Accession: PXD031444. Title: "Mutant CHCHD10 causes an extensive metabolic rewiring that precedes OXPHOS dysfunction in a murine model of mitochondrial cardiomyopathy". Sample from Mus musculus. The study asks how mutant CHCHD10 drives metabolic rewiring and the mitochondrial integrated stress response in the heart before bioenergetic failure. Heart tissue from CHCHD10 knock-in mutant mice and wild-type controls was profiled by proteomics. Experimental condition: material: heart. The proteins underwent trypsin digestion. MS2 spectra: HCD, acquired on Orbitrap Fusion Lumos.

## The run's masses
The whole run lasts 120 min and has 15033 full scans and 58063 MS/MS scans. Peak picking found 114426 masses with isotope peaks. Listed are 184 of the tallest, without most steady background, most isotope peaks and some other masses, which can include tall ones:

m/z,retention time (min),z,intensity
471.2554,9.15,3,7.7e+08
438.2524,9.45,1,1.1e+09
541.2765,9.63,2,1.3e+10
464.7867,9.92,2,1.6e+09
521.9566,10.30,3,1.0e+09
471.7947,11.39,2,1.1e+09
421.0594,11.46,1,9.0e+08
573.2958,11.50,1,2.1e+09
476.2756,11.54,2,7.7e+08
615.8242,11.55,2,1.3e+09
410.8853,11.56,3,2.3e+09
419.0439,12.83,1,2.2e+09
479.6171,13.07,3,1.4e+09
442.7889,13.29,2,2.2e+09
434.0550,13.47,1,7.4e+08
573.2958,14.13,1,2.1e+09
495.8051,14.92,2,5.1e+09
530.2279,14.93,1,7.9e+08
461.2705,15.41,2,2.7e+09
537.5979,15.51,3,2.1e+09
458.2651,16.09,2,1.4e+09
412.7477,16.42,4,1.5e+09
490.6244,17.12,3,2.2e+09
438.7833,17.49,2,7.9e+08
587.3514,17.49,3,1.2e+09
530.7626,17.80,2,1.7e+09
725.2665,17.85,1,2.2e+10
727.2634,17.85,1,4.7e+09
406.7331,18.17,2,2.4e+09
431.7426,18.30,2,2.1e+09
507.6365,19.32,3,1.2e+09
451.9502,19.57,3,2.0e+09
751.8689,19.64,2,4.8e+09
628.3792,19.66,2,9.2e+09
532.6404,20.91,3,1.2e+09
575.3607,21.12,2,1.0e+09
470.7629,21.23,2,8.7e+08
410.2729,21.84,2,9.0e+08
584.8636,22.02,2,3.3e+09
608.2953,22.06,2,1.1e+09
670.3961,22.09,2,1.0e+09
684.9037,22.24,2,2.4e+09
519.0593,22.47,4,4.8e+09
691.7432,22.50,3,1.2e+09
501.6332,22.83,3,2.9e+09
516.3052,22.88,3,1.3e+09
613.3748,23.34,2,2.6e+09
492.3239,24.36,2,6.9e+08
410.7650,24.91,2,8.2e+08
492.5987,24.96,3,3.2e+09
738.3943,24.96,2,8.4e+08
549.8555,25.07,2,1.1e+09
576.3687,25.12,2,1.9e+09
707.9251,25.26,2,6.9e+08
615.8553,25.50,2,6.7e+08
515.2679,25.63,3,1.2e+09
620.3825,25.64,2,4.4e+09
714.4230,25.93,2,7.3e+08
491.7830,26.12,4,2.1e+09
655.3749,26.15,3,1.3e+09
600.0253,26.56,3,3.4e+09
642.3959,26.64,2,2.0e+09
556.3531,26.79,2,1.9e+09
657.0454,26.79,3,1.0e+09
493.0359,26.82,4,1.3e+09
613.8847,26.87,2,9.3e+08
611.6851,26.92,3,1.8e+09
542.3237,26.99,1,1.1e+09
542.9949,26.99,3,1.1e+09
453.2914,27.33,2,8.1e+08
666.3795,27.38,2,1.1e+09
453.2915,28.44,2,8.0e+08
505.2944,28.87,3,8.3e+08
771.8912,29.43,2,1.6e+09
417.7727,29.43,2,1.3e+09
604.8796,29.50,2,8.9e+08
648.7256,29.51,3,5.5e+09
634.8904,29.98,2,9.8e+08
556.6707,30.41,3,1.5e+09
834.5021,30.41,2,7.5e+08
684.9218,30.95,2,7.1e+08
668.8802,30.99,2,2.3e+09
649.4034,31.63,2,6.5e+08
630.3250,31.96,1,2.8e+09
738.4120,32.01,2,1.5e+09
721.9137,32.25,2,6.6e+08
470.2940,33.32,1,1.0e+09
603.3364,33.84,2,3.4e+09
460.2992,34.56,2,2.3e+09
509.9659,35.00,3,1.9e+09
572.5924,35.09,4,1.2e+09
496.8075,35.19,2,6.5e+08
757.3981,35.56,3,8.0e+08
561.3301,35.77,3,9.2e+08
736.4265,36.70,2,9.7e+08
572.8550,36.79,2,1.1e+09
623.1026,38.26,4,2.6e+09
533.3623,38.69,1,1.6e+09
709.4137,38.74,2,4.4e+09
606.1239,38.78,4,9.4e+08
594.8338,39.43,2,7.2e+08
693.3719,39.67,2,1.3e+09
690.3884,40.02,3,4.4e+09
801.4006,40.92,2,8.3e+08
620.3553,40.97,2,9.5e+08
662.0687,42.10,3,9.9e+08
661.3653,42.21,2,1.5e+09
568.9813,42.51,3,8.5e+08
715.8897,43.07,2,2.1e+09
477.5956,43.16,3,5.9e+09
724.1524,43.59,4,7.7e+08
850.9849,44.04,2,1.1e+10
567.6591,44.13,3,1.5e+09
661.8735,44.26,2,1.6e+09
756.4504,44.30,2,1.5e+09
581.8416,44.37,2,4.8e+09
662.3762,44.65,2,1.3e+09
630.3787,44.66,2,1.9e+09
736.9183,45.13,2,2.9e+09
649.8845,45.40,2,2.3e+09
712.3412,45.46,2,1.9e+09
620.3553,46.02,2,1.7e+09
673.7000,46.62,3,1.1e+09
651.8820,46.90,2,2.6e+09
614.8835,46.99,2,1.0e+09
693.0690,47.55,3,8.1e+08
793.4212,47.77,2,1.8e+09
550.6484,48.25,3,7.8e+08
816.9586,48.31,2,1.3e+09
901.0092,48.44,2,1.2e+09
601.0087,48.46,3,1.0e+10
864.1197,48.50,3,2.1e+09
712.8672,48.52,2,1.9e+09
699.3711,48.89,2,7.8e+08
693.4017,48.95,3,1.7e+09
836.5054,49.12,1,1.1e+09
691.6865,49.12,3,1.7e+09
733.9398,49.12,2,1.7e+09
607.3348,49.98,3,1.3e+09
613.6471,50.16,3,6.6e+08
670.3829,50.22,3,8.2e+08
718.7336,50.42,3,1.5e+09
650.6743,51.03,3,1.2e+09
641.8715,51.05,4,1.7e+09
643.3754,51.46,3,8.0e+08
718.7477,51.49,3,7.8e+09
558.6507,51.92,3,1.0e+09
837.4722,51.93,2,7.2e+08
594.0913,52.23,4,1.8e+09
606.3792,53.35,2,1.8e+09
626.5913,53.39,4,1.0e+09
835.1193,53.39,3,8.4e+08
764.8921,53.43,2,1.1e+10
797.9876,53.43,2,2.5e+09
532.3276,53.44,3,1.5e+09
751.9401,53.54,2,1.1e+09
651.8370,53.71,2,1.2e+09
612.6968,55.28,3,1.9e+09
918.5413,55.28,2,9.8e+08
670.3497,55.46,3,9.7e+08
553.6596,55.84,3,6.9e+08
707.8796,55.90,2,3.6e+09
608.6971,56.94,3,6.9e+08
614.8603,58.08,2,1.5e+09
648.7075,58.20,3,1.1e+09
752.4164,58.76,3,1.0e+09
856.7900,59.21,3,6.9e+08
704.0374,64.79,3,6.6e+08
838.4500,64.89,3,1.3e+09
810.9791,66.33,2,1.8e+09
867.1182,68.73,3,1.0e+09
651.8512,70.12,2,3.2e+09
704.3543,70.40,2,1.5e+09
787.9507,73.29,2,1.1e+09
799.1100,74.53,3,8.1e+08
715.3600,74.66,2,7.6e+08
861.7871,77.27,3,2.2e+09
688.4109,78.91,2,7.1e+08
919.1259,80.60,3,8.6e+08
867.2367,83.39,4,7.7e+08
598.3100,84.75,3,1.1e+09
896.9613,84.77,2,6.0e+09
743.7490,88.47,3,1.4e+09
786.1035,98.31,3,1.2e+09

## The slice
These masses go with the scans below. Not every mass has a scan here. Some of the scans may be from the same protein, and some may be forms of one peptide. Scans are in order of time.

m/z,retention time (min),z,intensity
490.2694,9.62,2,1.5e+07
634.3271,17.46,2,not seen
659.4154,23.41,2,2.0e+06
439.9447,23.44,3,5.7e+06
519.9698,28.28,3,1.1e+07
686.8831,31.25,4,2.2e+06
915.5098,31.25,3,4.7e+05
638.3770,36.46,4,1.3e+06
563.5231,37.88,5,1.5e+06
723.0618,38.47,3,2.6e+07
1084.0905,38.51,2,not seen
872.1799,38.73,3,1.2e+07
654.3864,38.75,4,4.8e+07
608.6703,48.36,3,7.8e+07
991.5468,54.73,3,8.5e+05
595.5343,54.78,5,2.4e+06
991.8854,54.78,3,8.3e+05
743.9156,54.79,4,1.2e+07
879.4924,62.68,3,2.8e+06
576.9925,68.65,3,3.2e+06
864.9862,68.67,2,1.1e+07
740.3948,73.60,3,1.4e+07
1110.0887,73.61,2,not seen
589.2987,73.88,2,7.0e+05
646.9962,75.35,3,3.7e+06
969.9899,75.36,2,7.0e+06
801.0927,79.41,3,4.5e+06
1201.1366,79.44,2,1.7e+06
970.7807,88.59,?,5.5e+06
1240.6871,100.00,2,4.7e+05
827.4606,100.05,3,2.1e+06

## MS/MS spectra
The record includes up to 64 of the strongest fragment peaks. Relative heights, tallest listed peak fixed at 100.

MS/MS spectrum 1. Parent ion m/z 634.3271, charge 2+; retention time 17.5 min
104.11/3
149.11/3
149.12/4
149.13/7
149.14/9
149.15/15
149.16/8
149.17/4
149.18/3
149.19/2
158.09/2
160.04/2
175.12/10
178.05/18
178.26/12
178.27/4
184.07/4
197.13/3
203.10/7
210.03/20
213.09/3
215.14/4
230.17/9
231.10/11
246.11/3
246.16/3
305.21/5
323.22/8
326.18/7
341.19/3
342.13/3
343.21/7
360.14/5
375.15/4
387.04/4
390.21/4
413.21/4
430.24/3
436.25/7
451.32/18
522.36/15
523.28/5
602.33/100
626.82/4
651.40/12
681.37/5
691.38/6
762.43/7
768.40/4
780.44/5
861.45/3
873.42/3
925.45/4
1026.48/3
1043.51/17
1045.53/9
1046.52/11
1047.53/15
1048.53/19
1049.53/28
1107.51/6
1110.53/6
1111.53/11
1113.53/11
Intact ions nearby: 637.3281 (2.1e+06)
Peak assignments: y1-NH3 158.09; y1 175.12; y2 246.16; tag ion 305.21; y3-NH3 326.18; y3 343.21; y4-NH3 413.21; y4 430.24; b1 436.25; b2 523.28; b3-H2O 602.33; y7-CH4SO 681.37; b4 691.38; y8-CH4SO 768.40; b6-CH4SO 861.45; b6 925.45
Possible sequences: {"(tmtpro)-MSPAM(ox)SPAR": "99%"}

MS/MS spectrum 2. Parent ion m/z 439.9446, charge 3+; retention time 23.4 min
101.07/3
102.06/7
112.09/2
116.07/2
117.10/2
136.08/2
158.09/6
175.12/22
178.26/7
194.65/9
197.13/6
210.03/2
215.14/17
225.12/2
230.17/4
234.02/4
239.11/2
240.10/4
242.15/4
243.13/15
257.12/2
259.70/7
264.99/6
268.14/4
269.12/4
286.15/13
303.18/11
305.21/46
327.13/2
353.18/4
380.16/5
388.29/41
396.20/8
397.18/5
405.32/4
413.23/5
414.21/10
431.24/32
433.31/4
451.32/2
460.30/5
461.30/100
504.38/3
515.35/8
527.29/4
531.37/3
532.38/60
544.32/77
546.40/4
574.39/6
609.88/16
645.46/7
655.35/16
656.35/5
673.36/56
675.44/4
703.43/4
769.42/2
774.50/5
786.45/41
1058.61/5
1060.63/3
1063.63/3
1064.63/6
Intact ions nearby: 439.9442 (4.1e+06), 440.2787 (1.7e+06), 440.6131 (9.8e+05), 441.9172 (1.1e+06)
Peak assignments: Q immonium 101.07; E immonium 102.06; R-NH3 immonium 112.09; y1-NH3 158.09; y1 175.12; int(LE-CO) 215.14; int(LE-H2O) 225.12; int(IQ) 242.15; int(LE) 243.13; int(QQ) 257.12; y2-NH3 286.15; y2 303.18; tag ion 305.21; y3-H2O 413.23; y3-NH3 414.21; y3 431.24; a2 504.38; b2-NH3 515.35; y4-NH3 527.29; b2 532.38; y4 544.32; int(K(tmtpro)L) 546.40; y7++ 609.88; b3 645.46; y5-H2O 655.35; y5 673.36; int(K(tmtpro)LE) 675.44; y6-NH3 769.42; b4 774.50; y6 786.45
Possible sequences: {"VK(tmtpro)LEIQQR": "99%"}

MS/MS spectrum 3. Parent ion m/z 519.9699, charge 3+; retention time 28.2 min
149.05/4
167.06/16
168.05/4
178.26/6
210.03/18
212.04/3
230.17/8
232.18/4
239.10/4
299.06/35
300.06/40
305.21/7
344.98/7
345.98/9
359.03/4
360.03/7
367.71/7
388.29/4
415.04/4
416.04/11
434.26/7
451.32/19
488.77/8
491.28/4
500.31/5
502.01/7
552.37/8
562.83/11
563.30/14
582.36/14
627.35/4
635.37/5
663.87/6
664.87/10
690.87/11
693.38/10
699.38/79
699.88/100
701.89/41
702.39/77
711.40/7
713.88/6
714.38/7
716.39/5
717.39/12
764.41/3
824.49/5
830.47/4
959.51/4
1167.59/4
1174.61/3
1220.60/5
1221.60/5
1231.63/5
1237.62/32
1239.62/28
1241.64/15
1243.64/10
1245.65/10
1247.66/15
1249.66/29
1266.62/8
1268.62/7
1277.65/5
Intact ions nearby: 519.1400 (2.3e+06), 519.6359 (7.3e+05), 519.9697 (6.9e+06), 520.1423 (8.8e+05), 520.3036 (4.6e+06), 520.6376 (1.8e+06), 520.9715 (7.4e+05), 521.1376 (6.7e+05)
Peak assignments: tag ion 305.21; b4++ 367.71; b1 434.26; y1 451.32; b6++ 488.77; b2 491.28; y7++ 562.83; y2 582.36; y3 711.40; b4-NH3 717.39; y4 824.49; b5-NH3 830.47; b6-NH3 959.51
Possible sequences: {"(tmtpro)-EGSRLEMK(tmtpro)": "90%"}

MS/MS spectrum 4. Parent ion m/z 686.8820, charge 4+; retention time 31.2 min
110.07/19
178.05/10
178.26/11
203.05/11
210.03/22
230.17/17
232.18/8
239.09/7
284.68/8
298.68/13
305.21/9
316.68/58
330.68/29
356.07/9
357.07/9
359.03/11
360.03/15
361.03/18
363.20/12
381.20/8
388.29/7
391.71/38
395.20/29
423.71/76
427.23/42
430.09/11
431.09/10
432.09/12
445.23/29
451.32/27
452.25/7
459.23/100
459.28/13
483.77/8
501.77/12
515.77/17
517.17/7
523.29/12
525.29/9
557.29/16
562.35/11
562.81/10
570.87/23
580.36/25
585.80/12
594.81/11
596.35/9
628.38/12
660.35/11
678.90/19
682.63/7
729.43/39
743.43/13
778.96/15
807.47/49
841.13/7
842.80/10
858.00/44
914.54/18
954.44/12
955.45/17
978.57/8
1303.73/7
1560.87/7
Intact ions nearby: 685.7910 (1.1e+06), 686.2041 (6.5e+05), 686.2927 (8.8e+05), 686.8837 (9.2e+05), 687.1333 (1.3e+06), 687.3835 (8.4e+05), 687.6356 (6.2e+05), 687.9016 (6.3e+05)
Peak assignments: H immonium 110.07; tag ion 305.21; b3++ 330.68; b4++ 395.20; b5++ 423.71; y1 451.32; b1 452.25; b6++ 459.23; b7++ 515.77; b2 523.29; b8-H2O++ 557.29; y2-H2O 562.35; y4++ 570.87; y2 580.36; b9-H2O++ 585.80; b9++ 594.81; b3-CH4SO 596.35; y5++ 628.38; b3 660.35; y6++ 678.90; y7++ 729.43; y8++ 778.96; y9++ 807.47; y10++ 858.00; y11++ 914.54; y13++ 978.57
Possible sequences: {"(tmtpro)-M(ox)AHEGALTGVTTDQK(tmtpro)EK(tmtpro)": "99%"}

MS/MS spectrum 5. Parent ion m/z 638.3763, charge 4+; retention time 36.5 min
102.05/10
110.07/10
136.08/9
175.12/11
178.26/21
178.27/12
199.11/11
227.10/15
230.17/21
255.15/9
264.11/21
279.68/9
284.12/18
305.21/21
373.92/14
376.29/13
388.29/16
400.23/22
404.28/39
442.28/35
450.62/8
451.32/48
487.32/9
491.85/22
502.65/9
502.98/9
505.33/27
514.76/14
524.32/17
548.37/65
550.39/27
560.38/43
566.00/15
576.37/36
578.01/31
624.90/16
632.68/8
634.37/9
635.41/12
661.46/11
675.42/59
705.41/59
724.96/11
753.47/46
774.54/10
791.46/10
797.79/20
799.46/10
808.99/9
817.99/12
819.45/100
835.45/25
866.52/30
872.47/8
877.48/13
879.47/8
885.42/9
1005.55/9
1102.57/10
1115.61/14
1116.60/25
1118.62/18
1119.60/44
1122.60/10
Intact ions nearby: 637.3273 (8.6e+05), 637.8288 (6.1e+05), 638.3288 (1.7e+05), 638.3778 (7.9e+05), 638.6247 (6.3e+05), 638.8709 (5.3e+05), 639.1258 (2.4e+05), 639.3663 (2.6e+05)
Peak assignments: E immonium 102.05; H immonium 110.07; int(PE-CO) 199.11; int(PE) 227.10; int(PEG) 284.12; tag ion 305.21; y4+++ 373.92; a1 376.29; b1 404.28; y6+++ 450.62; y1 451.32; b2-H2O 487.32; y3++ 491.85; y8+++ 502.65; y8+++ isotope 502.98; b2 505.33; a3 548.37; y2 550.39; y4++ 560.38; b3 576.37; y10+++ 578.01; y5++ 624.90; y6++ 675.42; b4 705.41; y7++ 724.96; y8++ 753.47; a5 791.46; y9-H2O++ 808.99; y9++ 817.99; b5 819.45; y10++ 866.52; b8 1102.57
Possible sequences: {"(tmtpro)-VTAENPEGVTEHK(tmtpro)VK(tmtpro)": "99%"}

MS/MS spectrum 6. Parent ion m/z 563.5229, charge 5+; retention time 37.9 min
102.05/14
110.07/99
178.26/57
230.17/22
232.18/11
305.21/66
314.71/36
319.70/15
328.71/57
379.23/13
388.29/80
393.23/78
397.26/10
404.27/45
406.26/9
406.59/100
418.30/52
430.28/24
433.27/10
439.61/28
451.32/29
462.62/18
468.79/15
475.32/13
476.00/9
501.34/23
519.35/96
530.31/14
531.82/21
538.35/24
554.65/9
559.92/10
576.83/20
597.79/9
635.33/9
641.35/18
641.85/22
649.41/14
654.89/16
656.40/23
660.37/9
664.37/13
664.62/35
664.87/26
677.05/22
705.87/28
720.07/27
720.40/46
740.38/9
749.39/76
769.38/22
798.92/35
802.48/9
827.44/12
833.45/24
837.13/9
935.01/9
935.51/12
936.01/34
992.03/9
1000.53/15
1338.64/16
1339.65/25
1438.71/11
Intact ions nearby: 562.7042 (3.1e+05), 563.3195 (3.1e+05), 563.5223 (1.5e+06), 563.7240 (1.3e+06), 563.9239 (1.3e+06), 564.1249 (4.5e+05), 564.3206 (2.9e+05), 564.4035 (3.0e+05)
Peak assignments: E immonium 102.05; H immonium 110.07; tag ion 305.21; b3-H2O++ 319.70; b3++ 328.71; b4++ 393.23; y4++ 404.27; b5+++ 406.59; b1 418.30; b6+++ 439.61; y1 451.32; y5++ 468.79; b2-H2O 501.34; b2 519.35; y2 538.35; b9+++ 554.65; precursor-H2O^5 559.92; y7++ 576.83; y8++ 641.35; y8++ isotope 641.85; b3 656.40; y12+++ 677.05; y9++ 705.87; y13+++ 720.07; y13+++ isotope 720.40; y10-H2O++ 740.38; y10++ 749.39; y11++ 798.92
Possible sequences: {"(tmtpro)-ITHEK(tmtpro)VSEESEELRSK(tmtpro)": "99%"}

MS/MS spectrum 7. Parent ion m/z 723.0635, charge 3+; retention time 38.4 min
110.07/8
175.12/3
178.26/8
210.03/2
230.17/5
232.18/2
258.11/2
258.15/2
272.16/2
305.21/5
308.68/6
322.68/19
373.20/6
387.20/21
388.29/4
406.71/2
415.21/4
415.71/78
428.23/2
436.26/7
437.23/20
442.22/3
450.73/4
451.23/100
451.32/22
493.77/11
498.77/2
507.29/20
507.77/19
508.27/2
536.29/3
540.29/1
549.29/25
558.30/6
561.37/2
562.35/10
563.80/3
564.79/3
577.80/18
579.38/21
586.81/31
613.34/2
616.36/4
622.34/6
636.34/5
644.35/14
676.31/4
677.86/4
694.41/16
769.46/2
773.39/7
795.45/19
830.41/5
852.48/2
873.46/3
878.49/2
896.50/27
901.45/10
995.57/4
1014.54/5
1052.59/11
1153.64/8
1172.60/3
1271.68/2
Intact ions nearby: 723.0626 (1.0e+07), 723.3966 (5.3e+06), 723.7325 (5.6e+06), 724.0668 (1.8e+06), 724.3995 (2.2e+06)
Peak assignments: H immonium 110.07; int(EGA) 258.11; int(TGV) 258.15; int(LTG) 272.16; tag ion 305.21; b3++ 322.68; b4++ 387.20; b5-H2O++ 406.71; b5++ 415.71; b1 436.26; b6-H2O++ 442.22; b6++ 451.23; y1 451.32; b7-H2O++ 498.77; b2 507.29; b7++ 507.77; b8-H2O++ 549.29; b8++ 558.30; y2-H2O 561.37; y2-NH3 562.35; b9-H2O++ 577.80; y2 579.38; b9++ 586.81; a3 616.36; b10++ 636.34; b3 644.35; b11-H2O++ 677.86; y3 694.41; b4 773.39; y4 795.45; b5 830.41; a6 873.46; y5-H2O 878.49; y5 896.50; b6 901.45; y6 995.57; b7 1014.54; y7 1052.59; y8 1153.64; b9 1172.60; b10 1271.68
Possible sequences: {"(tmtpro)-MAHEGALTGVTTDQK(tmtpro)": "99%"}

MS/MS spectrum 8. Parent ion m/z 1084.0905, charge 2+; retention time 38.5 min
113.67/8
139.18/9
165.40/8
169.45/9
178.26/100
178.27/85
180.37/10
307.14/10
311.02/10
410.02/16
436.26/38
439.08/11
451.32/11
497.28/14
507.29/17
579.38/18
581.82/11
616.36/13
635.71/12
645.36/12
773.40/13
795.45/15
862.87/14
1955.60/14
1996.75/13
Same neutral mass as scan 7, at another charge and at about the same time. Recurring here: that scan's b1, b2, b4, y1, y2 and y4.
Peak assignments: b1 436.26; y1 451.32; b2 507.29; y2 579.38; a3 616.36; b4 773.40; y4 795.45
Possible sequences: {"(tmtpro)-MAHEGALTGVTTDQK(tmtpro)": "90%"}

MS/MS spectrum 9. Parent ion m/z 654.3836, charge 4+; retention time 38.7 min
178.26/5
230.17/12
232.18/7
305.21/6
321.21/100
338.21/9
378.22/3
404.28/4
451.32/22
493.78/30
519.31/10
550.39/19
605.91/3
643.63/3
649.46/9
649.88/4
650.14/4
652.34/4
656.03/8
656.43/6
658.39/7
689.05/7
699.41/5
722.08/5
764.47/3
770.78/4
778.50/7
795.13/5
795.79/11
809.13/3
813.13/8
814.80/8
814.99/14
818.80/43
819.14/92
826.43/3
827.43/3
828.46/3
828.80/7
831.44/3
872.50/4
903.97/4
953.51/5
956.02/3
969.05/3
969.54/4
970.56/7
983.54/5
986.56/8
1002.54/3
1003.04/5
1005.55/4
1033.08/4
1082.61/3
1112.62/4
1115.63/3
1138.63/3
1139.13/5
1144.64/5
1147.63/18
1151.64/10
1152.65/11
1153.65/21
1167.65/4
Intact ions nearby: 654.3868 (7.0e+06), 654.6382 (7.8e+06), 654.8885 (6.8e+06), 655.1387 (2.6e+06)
Peak assignments: tag ion 305.21; b3++ 338.21; b4-NH3++ 378.22; b1 404.28; y1 451.32; b6++ 493.78; b2 519.31; y2 550.39; y5++ 605.91; y3 649.46; precursor-H2O++++ 649.88; precursor-NH3++++ 650.14; b9++ 652.34; b12+++ 656.03; y6++ 656.43; b3-NH3 658.39; b13+++ 689.05; y13+++ 699.41; b14+++ 722.08; y8++ 764.47; y4 778.50; y9++ 814.99; y10++ 872.50; y12++ 970.56; b12++ 983.54; b6 986.56; b13++ 1033.08; b14++ 1082.61
Possible sequences: {"(tmtpro)-VDRPVDTSETK(tmtpro)EVVK(tmtpro)": "90%"}

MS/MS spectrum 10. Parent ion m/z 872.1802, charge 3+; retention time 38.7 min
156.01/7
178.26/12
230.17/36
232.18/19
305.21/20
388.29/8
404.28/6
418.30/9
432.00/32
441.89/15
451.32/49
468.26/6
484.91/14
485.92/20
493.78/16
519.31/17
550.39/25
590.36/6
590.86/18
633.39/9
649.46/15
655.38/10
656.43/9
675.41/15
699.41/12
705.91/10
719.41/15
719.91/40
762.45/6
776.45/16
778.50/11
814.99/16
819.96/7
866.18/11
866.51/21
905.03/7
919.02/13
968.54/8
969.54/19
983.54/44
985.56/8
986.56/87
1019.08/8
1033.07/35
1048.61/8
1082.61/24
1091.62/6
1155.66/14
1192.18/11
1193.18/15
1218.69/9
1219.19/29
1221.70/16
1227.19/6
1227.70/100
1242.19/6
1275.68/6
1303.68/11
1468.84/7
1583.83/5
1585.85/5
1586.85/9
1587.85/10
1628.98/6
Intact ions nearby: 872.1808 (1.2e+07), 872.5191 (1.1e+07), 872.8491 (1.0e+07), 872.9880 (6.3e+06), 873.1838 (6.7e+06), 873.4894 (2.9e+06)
The same neutral mass as scan 9, in a different charge state and at about the same time. The peaks in common include that scan's b14++, y1, y2, y3, y4, y6++, y9++ and y13+++.
Peak assignments: tag ion 305.21; b1 404.28; y1 451.32; int(DRPV) 468.26; b6++ 493.78; b2 519.31; y2 550.39; y3 649.46; y6++ 656.43; b3 675.41; y13+++ 699.41; y4 778.50; y9++ 814.99; precursor-H2O+++ 866.18; precursor-NH3+++ 866.51; b11++ 919.02; b6-H2O 968.54; b12++ 983.54; b6 986.56; b13++ 1033.07; y13++ 1048.61; b14++ 1082.61; a9 1275.68; b9 1303.68; y9 1628.98
Possible sequences: {"(tmtpro)-VDRPVDTSETK(tmtpro)EVVK(tmtpro)": "99%"}

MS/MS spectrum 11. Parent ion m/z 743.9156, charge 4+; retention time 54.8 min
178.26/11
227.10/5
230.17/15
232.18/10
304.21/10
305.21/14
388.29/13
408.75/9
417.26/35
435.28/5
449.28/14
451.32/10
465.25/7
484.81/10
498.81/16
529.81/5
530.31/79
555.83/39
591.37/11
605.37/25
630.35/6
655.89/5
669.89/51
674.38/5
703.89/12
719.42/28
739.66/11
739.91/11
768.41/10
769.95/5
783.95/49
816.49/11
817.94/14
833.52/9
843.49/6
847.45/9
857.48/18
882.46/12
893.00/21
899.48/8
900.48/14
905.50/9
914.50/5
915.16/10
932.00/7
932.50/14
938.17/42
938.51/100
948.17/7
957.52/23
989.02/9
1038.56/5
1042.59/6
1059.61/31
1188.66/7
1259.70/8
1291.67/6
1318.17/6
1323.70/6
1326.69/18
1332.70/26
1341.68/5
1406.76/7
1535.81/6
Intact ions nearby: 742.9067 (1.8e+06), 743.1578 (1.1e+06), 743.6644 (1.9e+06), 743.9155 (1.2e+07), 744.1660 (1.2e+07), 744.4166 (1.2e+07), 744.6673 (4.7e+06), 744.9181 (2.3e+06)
Peak assignments: int(EP) 227.10; y2++ 304.21; tag ion 305.21; y4-NH3++ 408.75; y4++ 417.26; b2++ 449.28; y1 451.32; b1 465.25; b3++ 498.81; y6++ 530.31; b4++ 555.83; b5++ 605.37; y8++ 630.35; b6++ 669.89; y9++ 703.89; b7++ 719.42; precursor-NH3++++ 739.66; precursor-NH3++++ isotope 739.91; y10++ 768.41; b8++ 783.95; y4-NH3 816.49; y11++ 817.94; y4 833.52; b9++ 857.48; y12++ 882.46; b10++ 893.00; y13++ 932.00; y13++ isotope 932.50; b11++ 957.52; y14++ 989.02; y15++ 1038.56; y6-NH3 1042.59; y6 1059.61; y7 1188.66; y8 1259.70; y9 1406.76; y10 1535.81
Possible sequences: {"(tmtpro)-C(cam)K(tmtpro)VNVEVEFAEPEPERK(tmtpro)": "99%"}

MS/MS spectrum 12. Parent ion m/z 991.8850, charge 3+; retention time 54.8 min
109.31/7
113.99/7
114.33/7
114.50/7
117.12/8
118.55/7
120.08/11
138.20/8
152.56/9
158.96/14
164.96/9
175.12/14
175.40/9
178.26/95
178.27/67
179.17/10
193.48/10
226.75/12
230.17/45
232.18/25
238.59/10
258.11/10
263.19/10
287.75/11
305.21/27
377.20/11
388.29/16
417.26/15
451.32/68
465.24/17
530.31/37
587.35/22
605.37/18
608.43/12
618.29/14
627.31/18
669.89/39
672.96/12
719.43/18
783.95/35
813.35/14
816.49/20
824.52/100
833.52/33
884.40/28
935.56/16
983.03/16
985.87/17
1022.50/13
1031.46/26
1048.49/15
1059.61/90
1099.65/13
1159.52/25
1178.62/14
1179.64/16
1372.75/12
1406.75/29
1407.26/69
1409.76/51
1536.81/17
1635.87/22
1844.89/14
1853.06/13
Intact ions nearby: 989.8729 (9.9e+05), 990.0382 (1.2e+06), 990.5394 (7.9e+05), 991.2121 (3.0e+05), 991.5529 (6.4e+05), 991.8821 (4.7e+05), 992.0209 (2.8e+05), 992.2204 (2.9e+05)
Peak assignments: F immonium 120.08; tag ion 305.21; y4++ 417.26; y1 451.32; b1 465.24; y6++ 530.31; b5++ 605.37; b6++ 669.89; b7++ 719.43; b8++ 783.95; y4-NH3 816.49; y4 833.52; precursor-NH3+++ 985.87; y6 1059.61; y9 1406.75
Possible sequences: {"(tmtpro)-C(cam)K(tmtpro)VNVEVEFAEPEPERK(tmtpro) isolated at M+1": "99%"}

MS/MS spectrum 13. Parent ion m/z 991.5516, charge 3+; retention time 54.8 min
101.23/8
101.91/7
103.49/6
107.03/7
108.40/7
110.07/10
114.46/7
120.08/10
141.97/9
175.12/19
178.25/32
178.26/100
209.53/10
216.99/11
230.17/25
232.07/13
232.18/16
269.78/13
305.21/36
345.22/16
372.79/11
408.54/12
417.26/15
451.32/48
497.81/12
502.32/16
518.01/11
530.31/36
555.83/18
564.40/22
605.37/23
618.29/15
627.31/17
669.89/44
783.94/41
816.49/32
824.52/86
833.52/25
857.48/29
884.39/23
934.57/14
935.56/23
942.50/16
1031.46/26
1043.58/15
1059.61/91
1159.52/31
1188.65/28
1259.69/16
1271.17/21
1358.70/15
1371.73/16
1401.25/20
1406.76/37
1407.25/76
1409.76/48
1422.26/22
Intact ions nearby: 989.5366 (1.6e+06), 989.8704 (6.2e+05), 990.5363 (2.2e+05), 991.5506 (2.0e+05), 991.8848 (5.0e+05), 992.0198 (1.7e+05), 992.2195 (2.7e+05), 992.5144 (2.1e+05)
Same neutral mass as scan 11, in a different charge state and at about the same time. Shared peaks include that scan's y1, y4, y4++, y6, y6++, y7, y8 and y9.
Peak assignments: F immonium 120.08; tag ion 305.21; y4++ 417.26; y1 451.32; y6++ 530.31; b4++ 555.83; b5++ 605.37; b6++ 669.89; b8++ 783.94; y4-NH3 816.49; y4 833.52; b9++ 857.48; y6 1059.61; y7 1188.65; y8 1259.69; y9 1406.76
Possible sequences: {"(tmtpro)-C(cam)K(tmtpro)VNVEVEFAEPEPERK(tmtpro)": "99%"}

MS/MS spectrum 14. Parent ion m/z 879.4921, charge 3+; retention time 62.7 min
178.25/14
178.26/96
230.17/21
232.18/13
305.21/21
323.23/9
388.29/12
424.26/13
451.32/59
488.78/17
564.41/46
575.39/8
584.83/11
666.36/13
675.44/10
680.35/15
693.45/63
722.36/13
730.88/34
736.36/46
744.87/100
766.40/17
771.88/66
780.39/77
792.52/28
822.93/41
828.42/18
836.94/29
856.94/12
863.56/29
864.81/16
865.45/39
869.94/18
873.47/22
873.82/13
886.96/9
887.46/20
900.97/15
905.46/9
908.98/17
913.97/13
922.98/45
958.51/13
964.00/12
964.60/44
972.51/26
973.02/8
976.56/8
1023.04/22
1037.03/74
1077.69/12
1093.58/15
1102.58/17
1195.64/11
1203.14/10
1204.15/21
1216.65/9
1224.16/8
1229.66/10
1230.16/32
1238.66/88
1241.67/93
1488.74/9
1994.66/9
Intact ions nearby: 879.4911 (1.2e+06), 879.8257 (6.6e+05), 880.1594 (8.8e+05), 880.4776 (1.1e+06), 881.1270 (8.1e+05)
Peak assignments: tag ion 305.21; b4++ 424.26; y1 451.32; b5++ 488.78; y2 564.41; y3-H2O 675.44; b8++ 680.35; y3 693.45; b9-NH3++ 736.36; b9++ 744.87; b10-NH3++ 771.88; b10++ 780.39; y4 792.52; b11-NH3++ 828.42; b11++ 836.94; y5 863.56; precursor-NH3+++ 873.82; y13-NH3++ 886.96; b12++ 887.46; b13-H2O++ 913.97; b13++ 922.98; b14-NH3++ 964.00; y6 964.60; b14++ 972.51; b5 976.56; b15++ 1037.03; y7 1077.69; b16++ 1093.58; b9 1488.74
Possible sequences: {"(tmtpro)-RRTEEGYYEAITAVELK(tmtpro)": "99%"}

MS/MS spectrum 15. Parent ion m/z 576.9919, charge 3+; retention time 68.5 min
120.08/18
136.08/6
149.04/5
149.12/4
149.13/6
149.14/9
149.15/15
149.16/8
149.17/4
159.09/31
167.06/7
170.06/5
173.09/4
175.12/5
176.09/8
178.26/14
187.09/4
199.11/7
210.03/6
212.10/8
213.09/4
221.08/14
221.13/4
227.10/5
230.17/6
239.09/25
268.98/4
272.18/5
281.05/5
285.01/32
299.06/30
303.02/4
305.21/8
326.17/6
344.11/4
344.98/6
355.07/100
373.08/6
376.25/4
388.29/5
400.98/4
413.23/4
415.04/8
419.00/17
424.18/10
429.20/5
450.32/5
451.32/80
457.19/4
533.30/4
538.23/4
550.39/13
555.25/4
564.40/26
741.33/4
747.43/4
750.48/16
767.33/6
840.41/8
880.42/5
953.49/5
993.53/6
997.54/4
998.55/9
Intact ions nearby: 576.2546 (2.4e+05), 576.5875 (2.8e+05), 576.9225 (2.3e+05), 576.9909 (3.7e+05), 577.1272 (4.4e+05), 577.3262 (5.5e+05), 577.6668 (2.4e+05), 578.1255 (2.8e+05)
Peak assignments: W immonium 159.09; b2 173.09; b3-H2O 212.10; tag ion 305.21; int(PDI) 326.17; b5-NH3 424.18; y1 451.32; b6-NH3 538.23; b6 555.25; y2 564.40; y3 750.48; b8 767.33; b9 880.42
Possible sequences: {"ATGNPNPDIVWLK(tmtpro)": "99%"}

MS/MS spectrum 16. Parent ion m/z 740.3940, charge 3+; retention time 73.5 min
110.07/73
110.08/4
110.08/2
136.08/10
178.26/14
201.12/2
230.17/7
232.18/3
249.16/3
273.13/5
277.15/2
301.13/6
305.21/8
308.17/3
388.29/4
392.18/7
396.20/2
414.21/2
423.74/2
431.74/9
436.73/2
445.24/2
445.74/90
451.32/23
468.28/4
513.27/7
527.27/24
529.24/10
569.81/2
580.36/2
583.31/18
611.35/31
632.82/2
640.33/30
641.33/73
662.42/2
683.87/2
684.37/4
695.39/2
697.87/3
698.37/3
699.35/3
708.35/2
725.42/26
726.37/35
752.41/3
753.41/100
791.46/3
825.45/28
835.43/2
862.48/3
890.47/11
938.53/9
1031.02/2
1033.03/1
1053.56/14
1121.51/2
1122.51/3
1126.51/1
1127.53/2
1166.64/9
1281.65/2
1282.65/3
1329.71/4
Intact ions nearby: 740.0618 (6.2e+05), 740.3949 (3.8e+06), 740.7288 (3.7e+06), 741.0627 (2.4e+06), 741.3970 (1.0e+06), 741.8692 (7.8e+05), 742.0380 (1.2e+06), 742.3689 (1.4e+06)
Peak assignments: H immonium 110.07; Y immonium 136.08; int(YL-CO) 249.16; int(HY-CO) 273.13; int(YL) 277.15; int(HY) 301.13; tag ion 305.21; int(GIH) 308.17; int(YLD) 392.18; int(IHY) 414.21; b5-H2O++ 436.73; b5++ 445.74; y1 451.32; b1 468.28; b6++ 527.27; int(HYLD) 529.24; b2 583.31; y2 611.35; b3 640.33; b8++ 641.33; b9++ 697.87; b9++ isotope 698.37; a4 725.42; y3 726.37; b4 753.41; y4 825.45; a5 862.48; b5 890.47; y5 938.53; y6 1053.56; y7 1166.64; b8 1281.65; b8 isotope 1282.65; y8 1329.71
Possible sequences: {"(tmtpro)-YDGIHYLDIVDC(cam)K(tmtpro)": "99%"}

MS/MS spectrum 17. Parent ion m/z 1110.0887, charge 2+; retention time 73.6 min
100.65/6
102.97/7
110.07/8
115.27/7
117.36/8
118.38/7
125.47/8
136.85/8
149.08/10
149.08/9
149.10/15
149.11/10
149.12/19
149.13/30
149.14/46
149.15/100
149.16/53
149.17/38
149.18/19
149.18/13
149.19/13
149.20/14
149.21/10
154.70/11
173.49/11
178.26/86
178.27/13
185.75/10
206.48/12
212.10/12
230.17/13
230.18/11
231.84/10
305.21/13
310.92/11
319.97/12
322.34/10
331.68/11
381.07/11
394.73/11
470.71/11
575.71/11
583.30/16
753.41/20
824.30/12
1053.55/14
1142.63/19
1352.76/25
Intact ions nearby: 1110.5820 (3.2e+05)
Peak assignments: H immonium 110.07; tag ion 305.21; b2 583.30; b4 753.41; b6 1053.55
Possible sequences: {"(tmtpro)-YDGIHYLDIVDC(cam)K(tmtpro)": "90%"}

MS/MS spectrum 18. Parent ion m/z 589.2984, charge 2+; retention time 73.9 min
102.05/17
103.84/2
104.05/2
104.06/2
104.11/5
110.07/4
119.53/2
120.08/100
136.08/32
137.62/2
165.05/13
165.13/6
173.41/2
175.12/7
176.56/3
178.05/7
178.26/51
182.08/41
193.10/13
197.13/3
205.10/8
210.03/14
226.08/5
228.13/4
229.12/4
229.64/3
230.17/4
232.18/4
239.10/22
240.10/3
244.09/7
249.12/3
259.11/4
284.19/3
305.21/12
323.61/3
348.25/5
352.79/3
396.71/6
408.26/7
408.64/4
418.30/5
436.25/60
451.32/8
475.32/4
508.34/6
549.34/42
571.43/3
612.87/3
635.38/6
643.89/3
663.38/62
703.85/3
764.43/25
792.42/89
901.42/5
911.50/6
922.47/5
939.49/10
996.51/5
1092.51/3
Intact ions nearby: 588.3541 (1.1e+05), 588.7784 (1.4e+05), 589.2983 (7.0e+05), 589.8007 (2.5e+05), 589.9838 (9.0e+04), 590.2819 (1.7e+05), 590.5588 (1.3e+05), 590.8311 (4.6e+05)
Peak assignments: E immonium 102.05; M immonium 104.05; F immonium 120.08; Y immonium 136.08; y1 182.08; int(FG) 205.10; int(NE-H2O) 226.08; int(IN) 228.13; y2 239.10; int(NE) 244.09; tag ion 305.21; a1 408.26; b1 436.25; b2 549.34; a3 635.38; b3 663.38; a4 764.43; b4 792.42; a5 911.50; b5-NH3 922.47; b5 939.49; b6 996.51
Possible sequences: {"(tmtpro)-MINEFGY": "98%"}

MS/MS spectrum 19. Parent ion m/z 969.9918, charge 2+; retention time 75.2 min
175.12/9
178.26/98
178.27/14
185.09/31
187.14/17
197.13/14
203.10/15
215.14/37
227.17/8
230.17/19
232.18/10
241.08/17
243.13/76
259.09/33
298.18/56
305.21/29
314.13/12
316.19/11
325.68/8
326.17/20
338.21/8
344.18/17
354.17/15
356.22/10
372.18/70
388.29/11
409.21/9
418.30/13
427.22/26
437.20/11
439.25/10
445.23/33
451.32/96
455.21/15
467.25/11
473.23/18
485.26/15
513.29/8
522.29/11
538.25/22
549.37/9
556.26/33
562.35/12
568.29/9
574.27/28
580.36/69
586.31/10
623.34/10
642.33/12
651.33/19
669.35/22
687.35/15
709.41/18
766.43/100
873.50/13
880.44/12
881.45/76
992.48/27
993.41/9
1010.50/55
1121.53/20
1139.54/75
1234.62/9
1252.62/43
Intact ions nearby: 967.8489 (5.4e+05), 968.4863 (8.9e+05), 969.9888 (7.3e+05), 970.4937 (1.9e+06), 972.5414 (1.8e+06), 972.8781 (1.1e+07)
Peak assignments: b2-H2O 185.09; int(TL-CO) 187.14; int(TL-H2O) 197.13; b2 203.10; int(TL) 215.14; int(LL) 227.17; int(EE-H2O) 241.08; int(LE) 243.13; int(EE) 259.09; b3-H2O 298.18; tag ion 305.21; b3 316.19; int(TLE-H2O) 326.17; int(ELL-H2O) 338.21; int(TLE) 344.18; int(LEE-H2O) 354.17; int(ELL) 356.22; int(LEE) 372.18; b4-H2O 427.22; b4 445.23; y1 451.32; int(TLEE) 473.23; int(LEEL) 485.26; b5-H2O 556.26; y2-H2O 562.35; b5 574.27; y2 580.36; b6-H2O 669.35; b6 687.35; y3 709.41; y4 766.43; y5 881.45; y6-H2O 992.48; y6 1010.50; y7-H2O 1121.53; y7 1139.54; y8-H2O 1234.62; y8 1252.62
Possible sequences: {"TTLEELLEEDGEEK(tmtpro)": "99%"}

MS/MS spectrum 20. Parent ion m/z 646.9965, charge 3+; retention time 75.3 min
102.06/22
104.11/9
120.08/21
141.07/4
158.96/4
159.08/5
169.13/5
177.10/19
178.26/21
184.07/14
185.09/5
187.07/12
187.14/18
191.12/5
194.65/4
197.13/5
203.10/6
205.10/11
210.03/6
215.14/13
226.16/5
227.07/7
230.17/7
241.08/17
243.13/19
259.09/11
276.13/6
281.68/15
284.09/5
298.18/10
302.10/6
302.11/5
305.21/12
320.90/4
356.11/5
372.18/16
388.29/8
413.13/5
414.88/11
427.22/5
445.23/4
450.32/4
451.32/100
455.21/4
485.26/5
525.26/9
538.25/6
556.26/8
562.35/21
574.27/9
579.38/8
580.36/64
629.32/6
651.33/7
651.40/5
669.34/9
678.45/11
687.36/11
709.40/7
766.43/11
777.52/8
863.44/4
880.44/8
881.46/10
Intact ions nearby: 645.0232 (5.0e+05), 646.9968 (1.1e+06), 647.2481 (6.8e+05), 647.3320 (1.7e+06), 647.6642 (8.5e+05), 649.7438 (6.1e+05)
The same neutral mass as scan 19, at another charge and at about the same time. Recurring here: scan 19's b4, b5, b6, y1, y2, y3, y4 and y5.
Peak assignments: E immonium 102.06; int(GE-CO) 159.08; b2-H2O 185.09; int(GE) 187.07; int(TL-CO) 187.14; int(TL-H2O) 197.13; b2 203.10; int(TL) 215.14; y1++ 226.16; int(EE-H2O) 241.08; int(LE) 243.13; int(EE) 259.09; y2-H2O++ 281.68; int(EDG-H2O) 284.09; b3-H2O 298.18; int(EDG) 302.10; tag ion 305.21; int(LEE) 372.18; b4-H2O 427.22; b4 445.23; y1 451.32; int(LEEL) 485.26; b5-H2O 556.26; y2-H2O 562.35; b5 574.27; y2 580.36; b6-H2O 669.34; b6 687.36; y3 709.40; y4 766.43; y5-H2O 863.44; y5 881.46
Possible sequences: {"TTLEELLEEDGEEK(tmtpro)": "99%"}

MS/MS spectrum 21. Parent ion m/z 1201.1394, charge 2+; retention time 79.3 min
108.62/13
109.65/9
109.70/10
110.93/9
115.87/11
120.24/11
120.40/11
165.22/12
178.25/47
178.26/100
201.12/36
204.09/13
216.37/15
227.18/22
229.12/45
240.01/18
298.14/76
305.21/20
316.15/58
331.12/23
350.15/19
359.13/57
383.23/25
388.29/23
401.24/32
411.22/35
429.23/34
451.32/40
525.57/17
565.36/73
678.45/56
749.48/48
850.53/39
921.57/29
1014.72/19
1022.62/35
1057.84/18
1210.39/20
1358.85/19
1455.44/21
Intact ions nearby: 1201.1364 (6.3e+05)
Peak assignments: a2 201.12; int(II) 227.18; b2 229.12; b3-H2O 298.14; tag ion 305.21; b3 316.15; int(SQD) 331.12; int(WY) 350.15; a4 401.24; b4-H2O 411.22; b4 429.23; y1 451.32; y2 565.36; y3 678.45; y4 749.48; y5 850.53; y6 921.57; y7 1022.62
Possible sequences: {"IDSIISQDSAWYTATAINK(tmtpro)": "99%"}

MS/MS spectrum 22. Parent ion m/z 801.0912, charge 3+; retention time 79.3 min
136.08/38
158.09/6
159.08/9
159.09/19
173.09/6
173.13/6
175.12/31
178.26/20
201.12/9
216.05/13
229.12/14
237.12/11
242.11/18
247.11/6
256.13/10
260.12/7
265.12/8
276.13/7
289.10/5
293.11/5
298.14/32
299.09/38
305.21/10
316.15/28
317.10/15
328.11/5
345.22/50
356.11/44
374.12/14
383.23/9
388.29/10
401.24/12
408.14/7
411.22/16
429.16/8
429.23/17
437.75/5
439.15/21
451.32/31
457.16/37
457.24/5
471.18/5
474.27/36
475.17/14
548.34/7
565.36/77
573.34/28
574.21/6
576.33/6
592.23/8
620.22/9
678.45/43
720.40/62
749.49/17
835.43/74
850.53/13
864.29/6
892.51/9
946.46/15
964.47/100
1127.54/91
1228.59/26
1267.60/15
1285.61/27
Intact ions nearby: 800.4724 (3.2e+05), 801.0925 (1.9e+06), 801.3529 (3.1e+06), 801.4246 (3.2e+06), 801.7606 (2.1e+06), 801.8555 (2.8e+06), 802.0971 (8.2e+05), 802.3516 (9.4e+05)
The same neutral mass as scan 21, at another charge and at about the same time. Shared peaks include that scan's b2, b3, b4, y1, y2, y3, y4 and y5.
Peak assignments: Y immonium 136.08; W immonium 159.09; a2 201.12; b2 229.12; b3-H2O 298.14; tag ion 305.21; b3 316.15; a4 401.24; b4-H2O 411.22; b4 429.23; y1 451.32; y2-NH3 548.34; y2 565.36; y3 678.45; y4 749.49; y5 850.53
Possible sequences: {"IDSIISQDSAWYTATAINK(tmtpro)": "90%"}

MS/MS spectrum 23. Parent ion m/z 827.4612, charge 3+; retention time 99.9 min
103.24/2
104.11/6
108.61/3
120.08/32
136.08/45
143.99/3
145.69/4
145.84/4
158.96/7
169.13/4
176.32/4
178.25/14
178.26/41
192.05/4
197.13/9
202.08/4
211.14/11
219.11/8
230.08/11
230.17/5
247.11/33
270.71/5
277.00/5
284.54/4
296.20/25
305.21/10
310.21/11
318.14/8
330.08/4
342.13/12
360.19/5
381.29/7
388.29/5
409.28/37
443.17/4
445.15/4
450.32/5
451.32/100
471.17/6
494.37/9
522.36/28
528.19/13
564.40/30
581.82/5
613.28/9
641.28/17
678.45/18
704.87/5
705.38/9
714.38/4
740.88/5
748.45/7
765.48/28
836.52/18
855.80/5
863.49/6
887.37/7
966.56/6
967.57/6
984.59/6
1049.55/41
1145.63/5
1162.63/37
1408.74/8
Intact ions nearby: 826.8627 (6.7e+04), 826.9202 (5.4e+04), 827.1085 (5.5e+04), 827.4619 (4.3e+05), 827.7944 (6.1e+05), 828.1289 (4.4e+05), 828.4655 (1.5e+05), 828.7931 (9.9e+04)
Peak assignments: F immonium 120.08; Y immonium 136.08; int(PV-CO) 169.13; int(PV) 197.13; int(SN) 202.08; b2 211.14; int(AF) 219.11; int(PVV) 296.20; tag ion 305.21; b3 310.21; int(PED) 342.13; a4 381.29; b4 409.28; y1 451.32; int(PEDE) 471.17; a5 494.37; b5 522.36; int(PEDEG) 528.19; y2 564.40; int(PEDEGI) 641.28; y3 678.45; b7 748.45; y4 765.48; y5 836.52; b8 863.49; y6-NH3 966.56; b10 1049.55; b11 1162.63; b13-H2O 1408.74
Possible sequences: {"IPVVLPEDEGIYTAFASNIK(tmtpro)": "99%"}

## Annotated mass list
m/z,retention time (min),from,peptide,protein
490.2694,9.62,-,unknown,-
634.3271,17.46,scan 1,(tmtpro)-MSPAM(ox)SPAR,Ttn
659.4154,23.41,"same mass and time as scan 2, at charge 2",VK(tmtpro)LEIQQR,Ttn
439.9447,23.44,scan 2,VK(tmtpro)LEIQQR,Ttn
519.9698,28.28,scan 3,(tmtpro)-EGSRLEMK(tmtpro),Ttn
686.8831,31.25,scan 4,(tmtpro)-M(ox)AHEGALTGVTTDQK(tmtpro)EK(tmtpro),Ttn
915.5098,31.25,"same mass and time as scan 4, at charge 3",(tmtpro)-M(ox)AHEGALTGVTTDQK(tmtpro)EK(tmtpro),Ttn
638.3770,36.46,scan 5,(tmtpro)-VTAENPEGVTEHK(tmtpro)VK(tmtpro),Ttn
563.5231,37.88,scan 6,(tmtpro)-ITHEK(tmtpro)VSEESEELRSK(tmtpro),Ttn
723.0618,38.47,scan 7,(tmtpro)-MAHEGALTGVTTDQK(tmtpro),Ttn
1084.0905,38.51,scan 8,(tmtpro)-MAHEGALTGVTTDQK(tmtpro),Ttn
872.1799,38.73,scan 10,(tmtpro)-VDRPVDTSETK(tmtpro)EVVK(tmtpro),Ttn
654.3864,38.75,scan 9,(tmtpro)-VDRPVDTSETK(tmtpro)EVVK(tmtpro),Ttn
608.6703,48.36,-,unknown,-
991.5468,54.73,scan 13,(tmtpro)-C(cam)K(tmtpro)VNVEVEFAEPEPERK(tmtpro),Ttn
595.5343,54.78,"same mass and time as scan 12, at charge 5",(tmtpro)-C(cam)K(tmtpro)VNVEVEFAEPEPERK(tmtpro) isolated at M+1,Ttn
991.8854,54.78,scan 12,(tmtpro)-C(cam)K(tmtpro)VNVEVEFAEPEPERK(tmtpro) isolated at M+1,Ttn
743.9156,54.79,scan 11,(tmtpro)-C(cam)K(tmtpro)VNVEVEFAEPEPERK(tmtpro),Ttn
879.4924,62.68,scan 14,(tmtpro)-RRTEEGYYEAITAVELK(tmtpro),Ttn
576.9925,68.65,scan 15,ATGNPNPDIVWLK(tmtpro),Ttn
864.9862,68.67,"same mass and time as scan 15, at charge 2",ATGNPNPDIVWLK(tmtpro),Ttn
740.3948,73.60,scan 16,(tmtpro)-YDGIHYLDIVDC(cam)K(tmtpro),Ttn
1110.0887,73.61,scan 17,(tmtpro)-YDGIHYLDIVDC(cam)K(tmtpro),Ttn
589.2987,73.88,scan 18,(tmtpro)-MINEFGY,Ttn
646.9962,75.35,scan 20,TTLEELLEEDGEEK(tmtpro),Ttn
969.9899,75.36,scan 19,TTLEELLEEDGEEK(tmtpro),Ttn
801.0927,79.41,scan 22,IDSIISQDSAWYTATAINK(tmtpro),Ttn
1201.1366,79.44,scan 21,IDSIISQDSAWYTATAINK(tmtpro),Ttn
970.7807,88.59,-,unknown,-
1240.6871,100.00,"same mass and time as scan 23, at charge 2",IPVVLPEDEGIYTAFASNIK(tmtpro),Ttn
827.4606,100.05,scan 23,IPVVLPEDEGIYTAFASNIK(tmtpro),Ttn

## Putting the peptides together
- Scans 1, 2, 3, 4, 5, 6, 7, 8, 9, 10, 11, 12, 13, 14, 15, 16, 17, 18, 19, 20, 21, 22 and 23: 16 peptides of Titin (Ttn, A2ASS6). These scans cover residues 1267-1280, 1353-1372, 1419-1427, 1575-1582, 1585-1597, 1623-1641, 1649-1665, 1759-1765, 1828-1844, 1897-1909, 1918-1938, 1970-1984, 1991-2006 and 2009-2025 of its 35213 residues.